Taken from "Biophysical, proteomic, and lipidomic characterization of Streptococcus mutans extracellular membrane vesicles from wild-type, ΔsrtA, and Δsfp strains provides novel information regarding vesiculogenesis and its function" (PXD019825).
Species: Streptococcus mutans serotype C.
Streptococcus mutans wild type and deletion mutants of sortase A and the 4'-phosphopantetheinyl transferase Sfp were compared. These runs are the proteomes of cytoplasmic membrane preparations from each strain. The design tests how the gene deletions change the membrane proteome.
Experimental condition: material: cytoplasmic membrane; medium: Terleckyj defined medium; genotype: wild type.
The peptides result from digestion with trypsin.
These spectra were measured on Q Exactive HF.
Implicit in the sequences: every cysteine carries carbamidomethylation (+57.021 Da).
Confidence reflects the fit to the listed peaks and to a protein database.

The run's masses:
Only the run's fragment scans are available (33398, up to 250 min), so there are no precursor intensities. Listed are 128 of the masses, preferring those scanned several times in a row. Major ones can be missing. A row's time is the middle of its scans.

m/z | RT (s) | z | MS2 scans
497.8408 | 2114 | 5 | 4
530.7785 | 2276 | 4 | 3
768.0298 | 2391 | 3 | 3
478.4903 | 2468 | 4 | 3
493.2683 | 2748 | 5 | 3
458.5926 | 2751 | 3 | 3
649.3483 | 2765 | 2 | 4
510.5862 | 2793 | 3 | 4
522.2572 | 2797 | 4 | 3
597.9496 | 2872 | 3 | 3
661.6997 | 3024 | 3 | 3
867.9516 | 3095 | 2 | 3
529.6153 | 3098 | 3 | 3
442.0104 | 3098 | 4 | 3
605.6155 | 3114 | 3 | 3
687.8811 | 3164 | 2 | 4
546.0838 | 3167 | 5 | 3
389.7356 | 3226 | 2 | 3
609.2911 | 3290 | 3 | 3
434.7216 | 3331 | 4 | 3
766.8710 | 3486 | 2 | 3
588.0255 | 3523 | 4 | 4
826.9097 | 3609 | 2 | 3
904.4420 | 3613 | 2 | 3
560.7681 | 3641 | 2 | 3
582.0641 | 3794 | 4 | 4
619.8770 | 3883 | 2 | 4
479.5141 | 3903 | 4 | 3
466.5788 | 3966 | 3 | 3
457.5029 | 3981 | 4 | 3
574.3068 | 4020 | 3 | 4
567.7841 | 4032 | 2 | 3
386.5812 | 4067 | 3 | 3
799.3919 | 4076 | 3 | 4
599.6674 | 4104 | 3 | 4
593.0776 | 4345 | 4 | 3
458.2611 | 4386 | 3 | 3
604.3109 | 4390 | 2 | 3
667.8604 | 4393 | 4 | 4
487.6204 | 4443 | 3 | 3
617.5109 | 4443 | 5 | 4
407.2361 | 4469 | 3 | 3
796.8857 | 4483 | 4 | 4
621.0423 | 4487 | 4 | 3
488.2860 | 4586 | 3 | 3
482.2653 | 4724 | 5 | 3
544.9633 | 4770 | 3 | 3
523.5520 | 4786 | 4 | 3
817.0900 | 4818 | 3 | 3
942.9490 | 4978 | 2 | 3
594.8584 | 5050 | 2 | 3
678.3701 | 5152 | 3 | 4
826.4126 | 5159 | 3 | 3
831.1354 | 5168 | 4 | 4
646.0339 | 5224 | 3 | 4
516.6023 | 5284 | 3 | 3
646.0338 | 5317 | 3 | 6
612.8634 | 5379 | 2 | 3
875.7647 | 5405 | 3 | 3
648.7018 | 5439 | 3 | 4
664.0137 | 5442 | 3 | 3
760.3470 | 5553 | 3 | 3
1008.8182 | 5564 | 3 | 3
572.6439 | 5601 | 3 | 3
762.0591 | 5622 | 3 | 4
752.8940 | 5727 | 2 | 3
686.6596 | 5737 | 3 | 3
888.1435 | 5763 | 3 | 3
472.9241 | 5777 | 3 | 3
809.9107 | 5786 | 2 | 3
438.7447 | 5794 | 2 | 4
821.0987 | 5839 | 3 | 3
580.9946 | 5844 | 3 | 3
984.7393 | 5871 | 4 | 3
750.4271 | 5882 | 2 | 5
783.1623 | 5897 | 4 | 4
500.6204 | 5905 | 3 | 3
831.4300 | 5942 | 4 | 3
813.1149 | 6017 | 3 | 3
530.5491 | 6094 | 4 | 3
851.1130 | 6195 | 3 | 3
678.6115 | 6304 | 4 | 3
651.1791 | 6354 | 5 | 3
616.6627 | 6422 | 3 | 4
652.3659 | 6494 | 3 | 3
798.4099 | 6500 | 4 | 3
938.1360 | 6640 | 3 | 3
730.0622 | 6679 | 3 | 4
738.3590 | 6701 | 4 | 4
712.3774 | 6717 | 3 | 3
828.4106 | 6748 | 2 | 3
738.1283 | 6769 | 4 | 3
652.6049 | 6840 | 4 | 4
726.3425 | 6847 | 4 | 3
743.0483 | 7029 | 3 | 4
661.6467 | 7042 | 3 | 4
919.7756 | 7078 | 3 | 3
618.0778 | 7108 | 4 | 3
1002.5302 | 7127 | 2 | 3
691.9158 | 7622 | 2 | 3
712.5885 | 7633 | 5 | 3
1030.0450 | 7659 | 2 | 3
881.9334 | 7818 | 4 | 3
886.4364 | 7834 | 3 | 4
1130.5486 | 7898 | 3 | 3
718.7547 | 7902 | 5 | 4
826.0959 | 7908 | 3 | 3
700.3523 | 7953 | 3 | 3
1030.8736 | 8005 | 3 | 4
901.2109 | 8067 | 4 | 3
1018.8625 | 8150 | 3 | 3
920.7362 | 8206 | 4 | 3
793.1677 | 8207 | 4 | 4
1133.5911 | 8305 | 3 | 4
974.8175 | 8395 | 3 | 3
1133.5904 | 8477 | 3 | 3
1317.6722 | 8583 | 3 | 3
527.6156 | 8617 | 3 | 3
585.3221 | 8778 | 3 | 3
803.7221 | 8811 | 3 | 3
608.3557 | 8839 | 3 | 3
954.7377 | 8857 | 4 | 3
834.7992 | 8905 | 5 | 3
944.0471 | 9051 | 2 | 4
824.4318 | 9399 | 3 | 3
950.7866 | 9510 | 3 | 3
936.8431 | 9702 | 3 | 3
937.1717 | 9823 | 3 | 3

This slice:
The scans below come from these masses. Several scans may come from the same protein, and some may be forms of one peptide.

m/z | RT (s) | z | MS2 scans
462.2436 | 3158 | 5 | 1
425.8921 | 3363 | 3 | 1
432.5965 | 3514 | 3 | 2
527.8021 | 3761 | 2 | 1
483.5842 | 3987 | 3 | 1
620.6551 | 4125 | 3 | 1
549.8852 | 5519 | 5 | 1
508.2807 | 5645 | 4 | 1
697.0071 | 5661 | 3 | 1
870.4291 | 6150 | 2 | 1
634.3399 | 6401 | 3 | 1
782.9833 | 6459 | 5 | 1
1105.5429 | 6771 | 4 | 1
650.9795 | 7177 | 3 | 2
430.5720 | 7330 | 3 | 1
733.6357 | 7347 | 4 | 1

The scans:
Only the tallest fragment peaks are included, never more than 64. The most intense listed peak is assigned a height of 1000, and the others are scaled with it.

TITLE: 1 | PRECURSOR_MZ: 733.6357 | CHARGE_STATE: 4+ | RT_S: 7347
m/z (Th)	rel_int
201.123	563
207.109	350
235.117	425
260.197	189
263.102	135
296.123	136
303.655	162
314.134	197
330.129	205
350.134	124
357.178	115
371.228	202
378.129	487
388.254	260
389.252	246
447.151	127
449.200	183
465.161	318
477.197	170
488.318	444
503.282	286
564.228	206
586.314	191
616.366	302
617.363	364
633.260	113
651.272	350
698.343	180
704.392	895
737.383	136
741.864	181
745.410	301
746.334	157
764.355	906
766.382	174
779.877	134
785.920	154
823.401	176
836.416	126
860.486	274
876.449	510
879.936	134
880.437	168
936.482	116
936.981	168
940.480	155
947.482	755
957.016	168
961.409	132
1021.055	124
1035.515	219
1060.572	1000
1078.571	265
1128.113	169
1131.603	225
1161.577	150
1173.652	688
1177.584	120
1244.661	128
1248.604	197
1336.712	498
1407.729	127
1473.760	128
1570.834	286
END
Best match: LSFDDVVDKTGIAPHYILAMELDQLK 0.99
From: Helix-turn-helix domain-containing protein (IGS65_007530, A0AAX1K288)
What each peak is: 201.123 [b2], 260.197 [y2], 263.102 [int(FD)], 330.129 [int(DDV)], 350.134 [int(SFD)], 357.178 [int(LDQ)], 371.228 [y3-NH3], 378.129 [int(FDD)], 388.254 [y3], 465.161 [int(SFDD)], 477.197 [int(FDDV)], 503.282 [y4], 616.366 [y5], 737.383 [y12++], 745.410 [y6], 785.920 [y13++], 876.449 [y7], 879.936 [b16++], 880.437 [b16++ isotope], 936.482 [b17++], 936.981 [b17++ isotope], 947.482 [y8], 957.016 [y17++], 1021.055 [y18++], 1060.572 [y9], 1078.571 [y19++], 1128.113 [y20++], 1173.652 [y10], 1177.584 [b11], 1336.712 [y11], 1473.760 [y12], 1570.834 [y13]
Looks chimeric with: HPETGEIIASPDTLITEDMAHYIAEAGVSEVTIR, 5+, precursor 733.97. Ions: 235.117 [b2], 389.252 [y3], 488.318 [y4], 617.363 [y5], 651.272 [b6], 704.392 [y6], 764.355 [b7], 860.486 [y8], 1035.515 [b10], 1131.603 [y11]

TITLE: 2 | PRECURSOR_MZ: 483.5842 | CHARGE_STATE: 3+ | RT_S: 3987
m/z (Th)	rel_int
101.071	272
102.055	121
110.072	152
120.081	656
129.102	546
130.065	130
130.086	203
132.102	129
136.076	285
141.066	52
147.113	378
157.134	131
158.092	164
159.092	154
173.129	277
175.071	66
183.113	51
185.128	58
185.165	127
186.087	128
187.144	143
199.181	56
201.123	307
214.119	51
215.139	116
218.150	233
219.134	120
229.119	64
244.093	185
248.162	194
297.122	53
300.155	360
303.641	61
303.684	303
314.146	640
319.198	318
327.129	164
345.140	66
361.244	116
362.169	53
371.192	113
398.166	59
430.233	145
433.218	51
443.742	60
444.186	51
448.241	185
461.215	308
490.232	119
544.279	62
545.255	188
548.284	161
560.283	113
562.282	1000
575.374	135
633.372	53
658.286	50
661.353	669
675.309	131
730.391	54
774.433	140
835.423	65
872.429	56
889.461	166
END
Best match: NAQFVDLVNETAK 0.99
From: Elongation factor Ts (tsf, Q8DS12)
What each peak is: 101.071 [imm Q], 102.055 [imm E], 120.081 [imm F], 129.102 [y1-H2O], 130.086 [y1-NH3], 147.113 [y1], 158.092 [a2], 186.087 [b2], 201.123 [y2-NH3], 214.119 [int(VN)], 218.150 [y2], 229.119 [int(DL)], 244.093 [int(NE)], 297.122 [b3-NH3], 314.146 [b3], 319.198 [y3], 327.129 [int(NET-H2O)], 345.140 [int(NET)], 362.169 [int(FVD)], 430.233 [y4-H2O], 433.218 [a4], 444.186 [b4-NH3], 448.241 [y4], 461.215 [b4], 490.232 [int(QFVD)], 545.255 [y5-NH3], 560.283 [b5], 562.282 [y5], 658.286 [b6-NH3], 661.353 [y6], 675.309 [b6], 774.433 [y7], 872.429 [y8-NH3], 889.461 [y8]

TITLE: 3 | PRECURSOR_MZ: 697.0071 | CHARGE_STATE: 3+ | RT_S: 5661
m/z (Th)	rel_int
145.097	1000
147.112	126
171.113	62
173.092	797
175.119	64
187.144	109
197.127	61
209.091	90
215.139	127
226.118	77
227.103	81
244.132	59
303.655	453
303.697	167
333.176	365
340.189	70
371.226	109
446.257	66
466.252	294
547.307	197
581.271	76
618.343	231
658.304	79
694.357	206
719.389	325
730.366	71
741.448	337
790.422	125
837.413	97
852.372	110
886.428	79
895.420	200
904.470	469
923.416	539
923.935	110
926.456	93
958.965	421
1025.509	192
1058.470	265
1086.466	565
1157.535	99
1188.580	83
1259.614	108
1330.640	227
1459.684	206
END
Best match: TAAGDTLEAAYVNATATIGEK + a sodium ion in place of a proton (+21.982 Da) (site open) 0.90
From: Elongation factor Ts (tsf, Q8DS12)
What each peak is: 145.097 [a2], 147.112 [y1], 171.113 [int(IG)], 173.092 [b2], 187.144 [int(TL-CO)], 197.127 [int(TL-H2O)], 215.139 [int(TL)], 226.118 [b3-H2O], 244.132 [b3], 333.176 [y3], 446.257 [y4], 547.307 [y5], 618.343 [y6], 719.389 [y7], 730.366 [y14++], 790.422 [y8], 837.413 [y16++], 852.372 [b9], 886.428 [y17-NH3++], 904.470 [y9], 923.416 [b10], 958.965 [y19++], 1058.470 [a11], 1086.466 [b11], 1459.684 [y14]

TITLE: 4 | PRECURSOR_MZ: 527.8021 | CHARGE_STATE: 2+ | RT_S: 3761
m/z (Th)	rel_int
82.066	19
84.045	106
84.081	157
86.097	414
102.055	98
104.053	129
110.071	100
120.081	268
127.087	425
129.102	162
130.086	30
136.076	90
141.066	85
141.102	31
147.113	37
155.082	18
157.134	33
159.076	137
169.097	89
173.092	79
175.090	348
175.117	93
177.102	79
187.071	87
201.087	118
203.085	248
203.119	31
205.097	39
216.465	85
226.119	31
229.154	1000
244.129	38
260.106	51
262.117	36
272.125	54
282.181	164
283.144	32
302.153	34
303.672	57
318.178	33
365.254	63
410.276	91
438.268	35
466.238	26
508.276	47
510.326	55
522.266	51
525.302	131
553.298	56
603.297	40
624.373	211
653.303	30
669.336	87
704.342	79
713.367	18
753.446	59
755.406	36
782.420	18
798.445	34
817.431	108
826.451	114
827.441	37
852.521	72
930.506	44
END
Best match: AMVDKPALPL 0.98
From: Elongation factor Ts (tsf, Q8DS12)
What each peak is: 84.081 [imm K-NH3], 86.097 [imm L/I], 104.053 [imm M], 175.090 [a2], 203.085 [b2], 229.154 [y2], 282.181 [int(PAL)], 302.153 [b3], 410.276 [int(KPAL)], 510.326 [y5], 713.367 [b7], 753.446 [y7], 826.451 [b8], 852.521 [y8]

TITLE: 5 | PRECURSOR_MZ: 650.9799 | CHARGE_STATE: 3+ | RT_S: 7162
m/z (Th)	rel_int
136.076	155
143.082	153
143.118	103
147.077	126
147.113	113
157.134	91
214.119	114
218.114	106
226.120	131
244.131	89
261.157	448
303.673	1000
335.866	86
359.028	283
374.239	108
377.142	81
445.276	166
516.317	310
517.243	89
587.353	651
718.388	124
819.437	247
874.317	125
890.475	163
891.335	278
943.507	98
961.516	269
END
Best match: AANDFENEVAATMAAALNK 0.99
From: Elongation factor Ts (tsf, Q8DS12)
What each peak is: 143.082 [b2], 147.113 [y1], 214.119 [int(AAA)], 244.131 [y2-NH3], 261.157 [y2], 374.239 [y3], 377.142 [int(NDF)], 445.276 [y4], 516.317 [y5], 587.353 [y6], 718.388 [y7], 819.437 [y8], 874.317 [b8-NH3], 890.475 [y9], 891.335 [b8], 943.507 [y10-H2O], 961.516 [y10]

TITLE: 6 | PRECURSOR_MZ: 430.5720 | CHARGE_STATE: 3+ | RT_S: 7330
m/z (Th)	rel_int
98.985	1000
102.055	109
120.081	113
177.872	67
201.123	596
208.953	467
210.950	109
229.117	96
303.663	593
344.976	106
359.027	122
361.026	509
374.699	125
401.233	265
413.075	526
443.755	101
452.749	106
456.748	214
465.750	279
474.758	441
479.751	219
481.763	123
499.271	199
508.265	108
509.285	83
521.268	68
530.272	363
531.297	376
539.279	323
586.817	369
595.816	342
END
Best match: unassigned

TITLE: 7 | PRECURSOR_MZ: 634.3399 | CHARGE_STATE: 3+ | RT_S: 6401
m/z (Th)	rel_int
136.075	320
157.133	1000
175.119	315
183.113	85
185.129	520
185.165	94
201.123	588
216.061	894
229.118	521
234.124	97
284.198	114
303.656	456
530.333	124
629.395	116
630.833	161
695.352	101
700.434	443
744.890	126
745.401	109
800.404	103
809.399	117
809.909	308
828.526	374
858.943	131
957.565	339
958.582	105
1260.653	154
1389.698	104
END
Best match: ALVEVEGDMEKAVELLR 0.99
From: a variant or close relative of Elongation factor Ts (tsf, Q8DS12)
What each peak is: 157.133 [a2], 175.119 [y1], 185.129 [b2], 201.123 [int(VE-CO)], 229.118 [int(VE)], 284.198 [b3], 530.333 [y4], 629.395 [y5], 630.833 [y11++], 695.352 [y12++], 700.434 [y6], 744.890 [y13++], 800.404 [y14-H2O++], 809.399 [y14++], 828.526 [y7], 858.943 [y15++], 957.565 [y8], 1260.653 [y11], 1389.698 [y12]

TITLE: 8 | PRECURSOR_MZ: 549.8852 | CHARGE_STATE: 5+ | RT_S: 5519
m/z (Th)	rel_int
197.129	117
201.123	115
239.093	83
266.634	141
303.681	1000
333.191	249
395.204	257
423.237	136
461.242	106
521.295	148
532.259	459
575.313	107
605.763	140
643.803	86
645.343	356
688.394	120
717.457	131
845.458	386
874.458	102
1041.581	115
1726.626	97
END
Best match: TNEYLEKYAHAVGLDPVSIIHGYR 0.60; or anything else 0.40
From: Helix-turn-helix domain-containing protein (IGS65_007530, A0AAX1K288), if the peptide is right
What each peak is: 197.129 [int(PV)], 201.123 [int(SI)], 266.634 [y4++], 395.204 [y3], 423.237 [y7++], 521.295 [y9++], 532.259 [y4], 645.343 [y5], 845.458 [y7], 1041.581 [y9]

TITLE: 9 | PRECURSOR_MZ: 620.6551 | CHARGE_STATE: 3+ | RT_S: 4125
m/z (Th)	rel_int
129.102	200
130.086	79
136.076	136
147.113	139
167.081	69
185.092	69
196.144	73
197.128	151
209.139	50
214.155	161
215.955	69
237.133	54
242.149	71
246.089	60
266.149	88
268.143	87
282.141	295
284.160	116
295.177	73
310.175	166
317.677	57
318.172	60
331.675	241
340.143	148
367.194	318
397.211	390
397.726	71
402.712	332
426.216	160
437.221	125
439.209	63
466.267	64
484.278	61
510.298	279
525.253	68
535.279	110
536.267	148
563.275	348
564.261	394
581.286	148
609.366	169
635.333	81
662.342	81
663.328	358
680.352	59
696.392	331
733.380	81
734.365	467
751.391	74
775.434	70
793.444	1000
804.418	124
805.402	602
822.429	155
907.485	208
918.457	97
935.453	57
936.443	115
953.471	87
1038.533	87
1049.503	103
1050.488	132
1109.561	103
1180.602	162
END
Best match: QLAMHVAAMNPSVLSYK 0.99
From: Elongation factor Ts (tsf, Q8DS12)
What each peak is: 129.102 [y1-H2O], 130.086 [y1-NH3], 136.076 [imm Y], 147.113 [y1], 167.081 [int(PS-H2O)], 185.092 [int(PS)], 209.139 [int(HV-CO)], 214.155 [a2], 237.133 [int(HV)], 242.149 [b2], 246.089 [int(MN)], 266.149 [int(PSV-H2O)], 282.141 [b5-H2O++], 284.160 [int(PSV)], 295.177 [b3-H2O], 310.175 [y2], 331.675 [b6-H2O++], 340.143 [int(AMH)], 367.194 [b7-H2O++], 397.211 [y3], 402.712 [b8-H2O++], 426.216 [b4-H2O], 439.209 [int(AMHV)], 484.278 [int(PSVLS)], 510.298 [y4], 525.253 [b10-H2O++], 563.275 [b5-H2O], 564.261 [b5-NH3], 581.286 [b5], 609.366 [y5], 662.342 [b6-H2O], 663.328 [b6-NH3], 680.352 [b6], 696.392 [y6], 733.380 [b7-H2O], 734.365 [b7-NH3], 751.391 [b7], 775.434 [y7-H2O], 793.444 [y7], 804.418 [b8-H2O], 805.402 [b8-NH3], 822.429 [b8], 907.485 [y8], 935.453 [b9-H2O], 936.443 [b9-NH3], 953.471 [b9], 1038.533 [y9], 1049.503 [b10-H2O], 1050.488 [b10-NH3], 1109.561 [y10], 1180.602 [y11]

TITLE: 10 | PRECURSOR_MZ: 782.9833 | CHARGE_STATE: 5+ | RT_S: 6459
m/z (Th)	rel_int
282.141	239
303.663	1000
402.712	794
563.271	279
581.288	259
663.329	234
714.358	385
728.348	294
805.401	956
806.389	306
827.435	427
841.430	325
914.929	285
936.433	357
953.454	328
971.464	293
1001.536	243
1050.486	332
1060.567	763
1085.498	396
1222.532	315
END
Best match: QLAMHVAAMNPSVLSYKELSEEFIHDELAQMNHK 0.60; or anything else 0.40
From: Elongation factor Ts (tsf, Q8DS12), if the peptide is right
What each peak is: 282.141 [b5-H2O++], 402.712 [b8-H2O++], 563.271 [b5-H2O], 581.288 [b5], 663.329 [b6-NH3], 728.348 [y6], 805.401 [b8-NH3], 806.389 [y13++], 841.430 [y7], 936.433 [b9-NH3], 953.454 [b9], 1050.486 [b10-NH3], 1085.498 [y9]

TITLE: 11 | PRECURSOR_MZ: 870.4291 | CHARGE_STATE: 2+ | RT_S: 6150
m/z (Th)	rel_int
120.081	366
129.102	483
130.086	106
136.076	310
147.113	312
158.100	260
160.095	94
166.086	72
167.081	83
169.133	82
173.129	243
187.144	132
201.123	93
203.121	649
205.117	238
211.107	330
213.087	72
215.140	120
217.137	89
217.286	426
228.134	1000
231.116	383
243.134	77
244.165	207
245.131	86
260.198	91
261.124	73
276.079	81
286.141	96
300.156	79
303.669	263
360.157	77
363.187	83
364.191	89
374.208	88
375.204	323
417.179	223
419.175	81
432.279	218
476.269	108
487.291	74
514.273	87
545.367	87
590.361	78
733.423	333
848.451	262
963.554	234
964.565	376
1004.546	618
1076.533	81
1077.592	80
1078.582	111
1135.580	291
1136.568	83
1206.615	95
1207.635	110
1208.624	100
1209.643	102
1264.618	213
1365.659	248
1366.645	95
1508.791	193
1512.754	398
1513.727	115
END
Best match: VQFTEMGVDGMLTAIK 0.90
From: Transporter substrate-binding domain-containing protein (IGS65_002235, A0AAX1K3N5)
What each peak is: 120.081 [imm F], 129.102 [y1-H2O], 130.086 [y1-NH3], 147.113 [y1], 187.144 [int(LT-CO)], 211.107 [b2-NH3], 215.140 [int(LT)], 217.137 [int(ML-CO)], 228.134 [b2], 245.131 [int(ML)], 260.198 [y2], 375.204 [b3], 417.179 [int(EMGV)], 432.279 [y4], 545.367 [y5], 733.423 [y7], 848.451 [y8], 1004.546 [y10], 1135.580 [y11], 1264.618 [y12], 1365.659 [y13], 1512.754 [y14]

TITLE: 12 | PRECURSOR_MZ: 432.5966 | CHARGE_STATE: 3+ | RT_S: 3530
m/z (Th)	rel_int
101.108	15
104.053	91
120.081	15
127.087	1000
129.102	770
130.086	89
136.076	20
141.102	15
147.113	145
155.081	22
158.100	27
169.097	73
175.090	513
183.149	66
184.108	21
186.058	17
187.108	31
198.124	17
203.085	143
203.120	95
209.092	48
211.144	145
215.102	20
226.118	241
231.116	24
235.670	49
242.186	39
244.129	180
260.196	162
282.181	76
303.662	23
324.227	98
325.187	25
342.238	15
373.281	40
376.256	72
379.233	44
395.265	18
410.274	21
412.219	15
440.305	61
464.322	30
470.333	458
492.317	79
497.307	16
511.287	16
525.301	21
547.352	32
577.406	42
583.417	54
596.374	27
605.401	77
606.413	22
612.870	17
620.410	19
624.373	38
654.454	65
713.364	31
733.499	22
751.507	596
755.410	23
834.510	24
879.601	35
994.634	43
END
Relative to scan 4, this peptide measures about 241.18 Da heavier. The peaks in common include scan 4's b2 and b7. Moved by the same mass: scan 4's y2 to 470.333 (y4 here), y5 to 751.507 (y7 here), y7 to 994.634 (y9 here).
Best match: AMVDKPALPLLK 0.99
From: Elongation factor Ts (tsf, Q8DS12)
What each peak is: 101.108 [imm K], 104.053 [imm M], 129.102 [y1-H2O], 130.086 [y1-NH3], 141.102 [int(PA-CO)], 147.113 [y1], 169.097 [int(PA)], 175.090 [a2], 183.149 [int(LP-CO)], 187.108 [int(VD-CO)], 203.085 [b2], 203.120 [int(MV-CO)], 211.144 [int(LP)], 215.102 [int(VD)], 231.116 [int(MV)], 235.670 [y4++], 242.186 [y2-H2O], 244.129 [int(DK)], 260.196 [y2], 282.181 [int(PAL)], 324.227 [int(LPL)], 373.281 [y3], 376.256 [y7++], 379.233 [int(PALP)], 395.265 [int(ALPL)], 410.274 [int(KPAL)], 412.219 [int(DKPA)], 440.305 [y8++], 470.333 [y4], 492.317 [int(PALPL)], 547.352 [y10++], 583.417 [y5], 605.401 [int(PALPLL)], 612.870 [y11++], 654.454 [y6], 713.364 [b7], 751.507 [y7], 879.601 [y8], 994.634 [y9]

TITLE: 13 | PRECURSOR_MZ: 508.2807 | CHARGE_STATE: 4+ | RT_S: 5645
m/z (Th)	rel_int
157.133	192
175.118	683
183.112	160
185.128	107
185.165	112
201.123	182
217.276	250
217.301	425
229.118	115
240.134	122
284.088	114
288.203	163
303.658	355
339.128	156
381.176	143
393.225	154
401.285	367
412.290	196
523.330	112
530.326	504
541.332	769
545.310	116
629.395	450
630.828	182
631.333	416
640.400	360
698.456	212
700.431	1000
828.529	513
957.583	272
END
Best match: KALVEVEGDMEKAVELLR via the M+1 peak 0.99
From: a variant or close relative of Elongation factor Ts (tsf, Q8DS12)
What each peak is: 157.133 [int(AL-CO)], 175.118 [y1], 183.112 [b2-NH3], 185.128 [int(AL)], 201.123 [int(VE-CO)], 229.118 [int(VE)], 288.203 [y2], 401.285 [y3], 412.290 [b4], 530.326 [y4], 541.332 [b5], 629.395 [y5], 630.828 [y11++], 631.333 [y11++ isotope], 640.400 [b6], 700.431 [y6], 828.529 [y7]

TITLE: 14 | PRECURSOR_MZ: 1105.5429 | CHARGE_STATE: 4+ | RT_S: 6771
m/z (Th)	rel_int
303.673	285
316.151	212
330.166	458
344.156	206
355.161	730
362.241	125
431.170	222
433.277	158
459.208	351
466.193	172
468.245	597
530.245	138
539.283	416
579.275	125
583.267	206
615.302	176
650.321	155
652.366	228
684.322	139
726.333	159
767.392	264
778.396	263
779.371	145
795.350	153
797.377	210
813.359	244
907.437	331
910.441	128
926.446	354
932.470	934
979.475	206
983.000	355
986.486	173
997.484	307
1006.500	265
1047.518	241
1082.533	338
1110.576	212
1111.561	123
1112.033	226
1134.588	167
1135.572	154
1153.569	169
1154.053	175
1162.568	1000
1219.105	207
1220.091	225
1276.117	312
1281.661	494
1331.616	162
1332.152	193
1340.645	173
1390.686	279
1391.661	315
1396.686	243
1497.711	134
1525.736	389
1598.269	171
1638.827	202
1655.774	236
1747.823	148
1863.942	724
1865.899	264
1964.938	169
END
Best match: SIEEPQELAIDSLDVTQNITEETPQIEDFKVESEEASKK 0.99
From: Helix-turn-helix domain-containing protein (IGS65_007530, A0AAX1K288)
What each peak is: 316.151 [int(IDS)], 330.166 [b3], 344.156 [int(TQN)], 355.161 [int(EPQ)], 362.241 [y3], 433.277 [y4], 459.208 [b4], 468.245 [int(PQEL)], 539.283 [int(PQELA)], 652.366 [int(PQELAI)], 684.322 [b6], 778.396 [y7], 795.350 [b7-H2O], 813.359 [b7], 907.437 [y8], 926.446 [b8], 932.470 [y16++], 979.475 [b9-H2O], 983.000 [y17++], 997.484 [b9], 1006.500 [y9], 1047.518 [y18++], 1110.576 [b10], 1112.033 [y19++], 1134.588 [y10], 1153.569 [y20-H2O++], 1154.053 [y20-NH3++], 1162.568 [y20++], 1219.105 [y21++], 1276.117 [y22++], 1281.661 [y11], 1331.616 [y23-NH3++], 1390.686 [y24++], 1396.686 [y12], 1497.711 [y26++], 1525.736 [y13], 1638.827 [y14], 1747.823 [b31-H2O++], 1863.942 [y16], 1964.938 [b18-H2O]

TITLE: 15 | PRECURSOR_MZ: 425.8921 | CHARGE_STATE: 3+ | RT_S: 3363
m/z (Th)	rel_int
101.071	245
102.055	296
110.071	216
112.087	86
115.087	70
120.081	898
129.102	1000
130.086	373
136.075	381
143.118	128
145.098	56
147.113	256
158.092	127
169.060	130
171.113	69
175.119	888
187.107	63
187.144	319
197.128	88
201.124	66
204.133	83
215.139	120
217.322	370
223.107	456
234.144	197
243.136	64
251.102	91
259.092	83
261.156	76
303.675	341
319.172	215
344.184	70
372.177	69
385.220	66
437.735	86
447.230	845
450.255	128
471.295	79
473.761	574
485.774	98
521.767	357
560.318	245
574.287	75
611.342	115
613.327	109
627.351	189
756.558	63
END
Best match: TLEELEIGASGR via the M+1 peak 0.90
From: Cysteine--tRNA ligase (cysS, Q8DWA9)
What each peak is: 102.055 [imm E], 112.087 [imm R-NH3], 158.092 [y1-NH3], 175.119 [y1], 187.144 [a2], 197.128 [b2-H2O], 215.139 [b2], 319.172 [y3], 344.184 [b3], 372.177 [int(LEE)], 447.230 [y5], 521.767 [y10-H2O++], 560.318 [y6]

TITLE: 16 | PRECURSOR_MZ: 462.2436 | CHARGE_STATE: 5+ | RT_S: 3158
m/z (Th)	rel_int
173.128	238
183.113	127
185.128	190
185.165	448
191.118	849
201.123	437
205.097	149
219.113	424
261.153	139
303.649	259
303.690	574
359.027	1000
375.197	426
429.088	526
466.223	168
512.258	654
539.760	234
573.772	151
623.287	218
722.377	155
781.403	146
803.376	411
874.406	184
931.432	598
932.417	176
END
Best match: FALVEKADKQVFGAYQHNGGK 0.90
From: Elongation factor Ts (tsf, Q8DS12)
What each peak is: 185.128 [int(AL)], 191.118 [a2], 205.097 [int(FG)], 219.113 [b2], 261.153 [y3], 375.197 [y4], 466.223 [y9++], 512.258 [y5], 539.760 [y10++], 623.287 [y6-NH3], 803.376 [y7], 874.406 [y8], 931.432 [y9]

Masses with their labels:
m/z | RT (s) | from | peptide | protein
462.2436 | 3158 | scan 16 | FALVEKADKQVFGAYQHNGGK | tsf
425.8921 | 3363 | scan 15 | TLEELEIGASGR via the M+1 peak | cysS
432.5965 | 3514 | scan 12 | AMVDKPALPLLK | tsf
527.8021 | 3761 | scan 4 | AMVDKPALPL | tsf
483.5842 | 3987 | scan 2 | NAQFVDLVNETAK | tsf
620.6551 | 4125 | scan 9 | QLAMHVAAMNPSVLSYK | tsf
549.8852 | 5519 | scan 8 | TNEYLEKYAHAVGLDPVSIIHGYR (uncertain) | Helix-turn-helix domain-containing protein (A0AAX1K288), if the peptide is right
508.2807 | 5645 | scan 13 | KALVEVEGDMEKAVELLR via the M+1 peak | a variant or close relative of tsf
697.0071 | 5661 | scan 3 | TAAGDTLEAAYVNATATIGEK plus a sodium ion in place of a proton (+21.982 Da), site not determined | tsf
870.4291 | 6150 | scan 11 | VQFTEMGVDGMLTAIK | Transporter substrate-binding domain-containing protein (A0AAX1K3N5)
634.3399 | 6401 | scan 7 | ALVEVEGDMEKAVELLR | a variant or close relative of tsf
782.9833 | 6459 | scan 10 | QLAMHVAAMNPSVLSYKELSEEFIHDELAQMNHK (uncertain) | tsf, if the peptide is right
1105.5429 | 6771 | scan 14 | SIEEPQELAIDSLDVTQNITEETPQIEDFKVESEEASKK | Helix-turn-helix domain-containing protein (A0AAX1K288)
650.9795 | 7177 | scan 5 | AANDFENEVAATMAAALNK | tsf
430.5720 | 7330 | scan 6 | no label | -
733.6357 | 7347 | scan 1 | LSFDDVVDKTGIAPHYILAMELDQLK | Helix-turn-helix domain-containing protein (A0AAX1K288)

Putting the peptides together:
- Scans 1 and 14: 2 peptides of Helix-turn-helix domain-containing protein (IGS65_007530, A0AAX1K288). These scans cover residues 17-42 and 104-142 of its 325 residues. Scan 8 may belong here too.
- Scans 2, 3, 4, 5, 7, 9, 12, 13 and 16: 9 peptides of Elongation factor Ts (tsf, Q8DS12) or of its close relatives. Scan 10 may belong here too.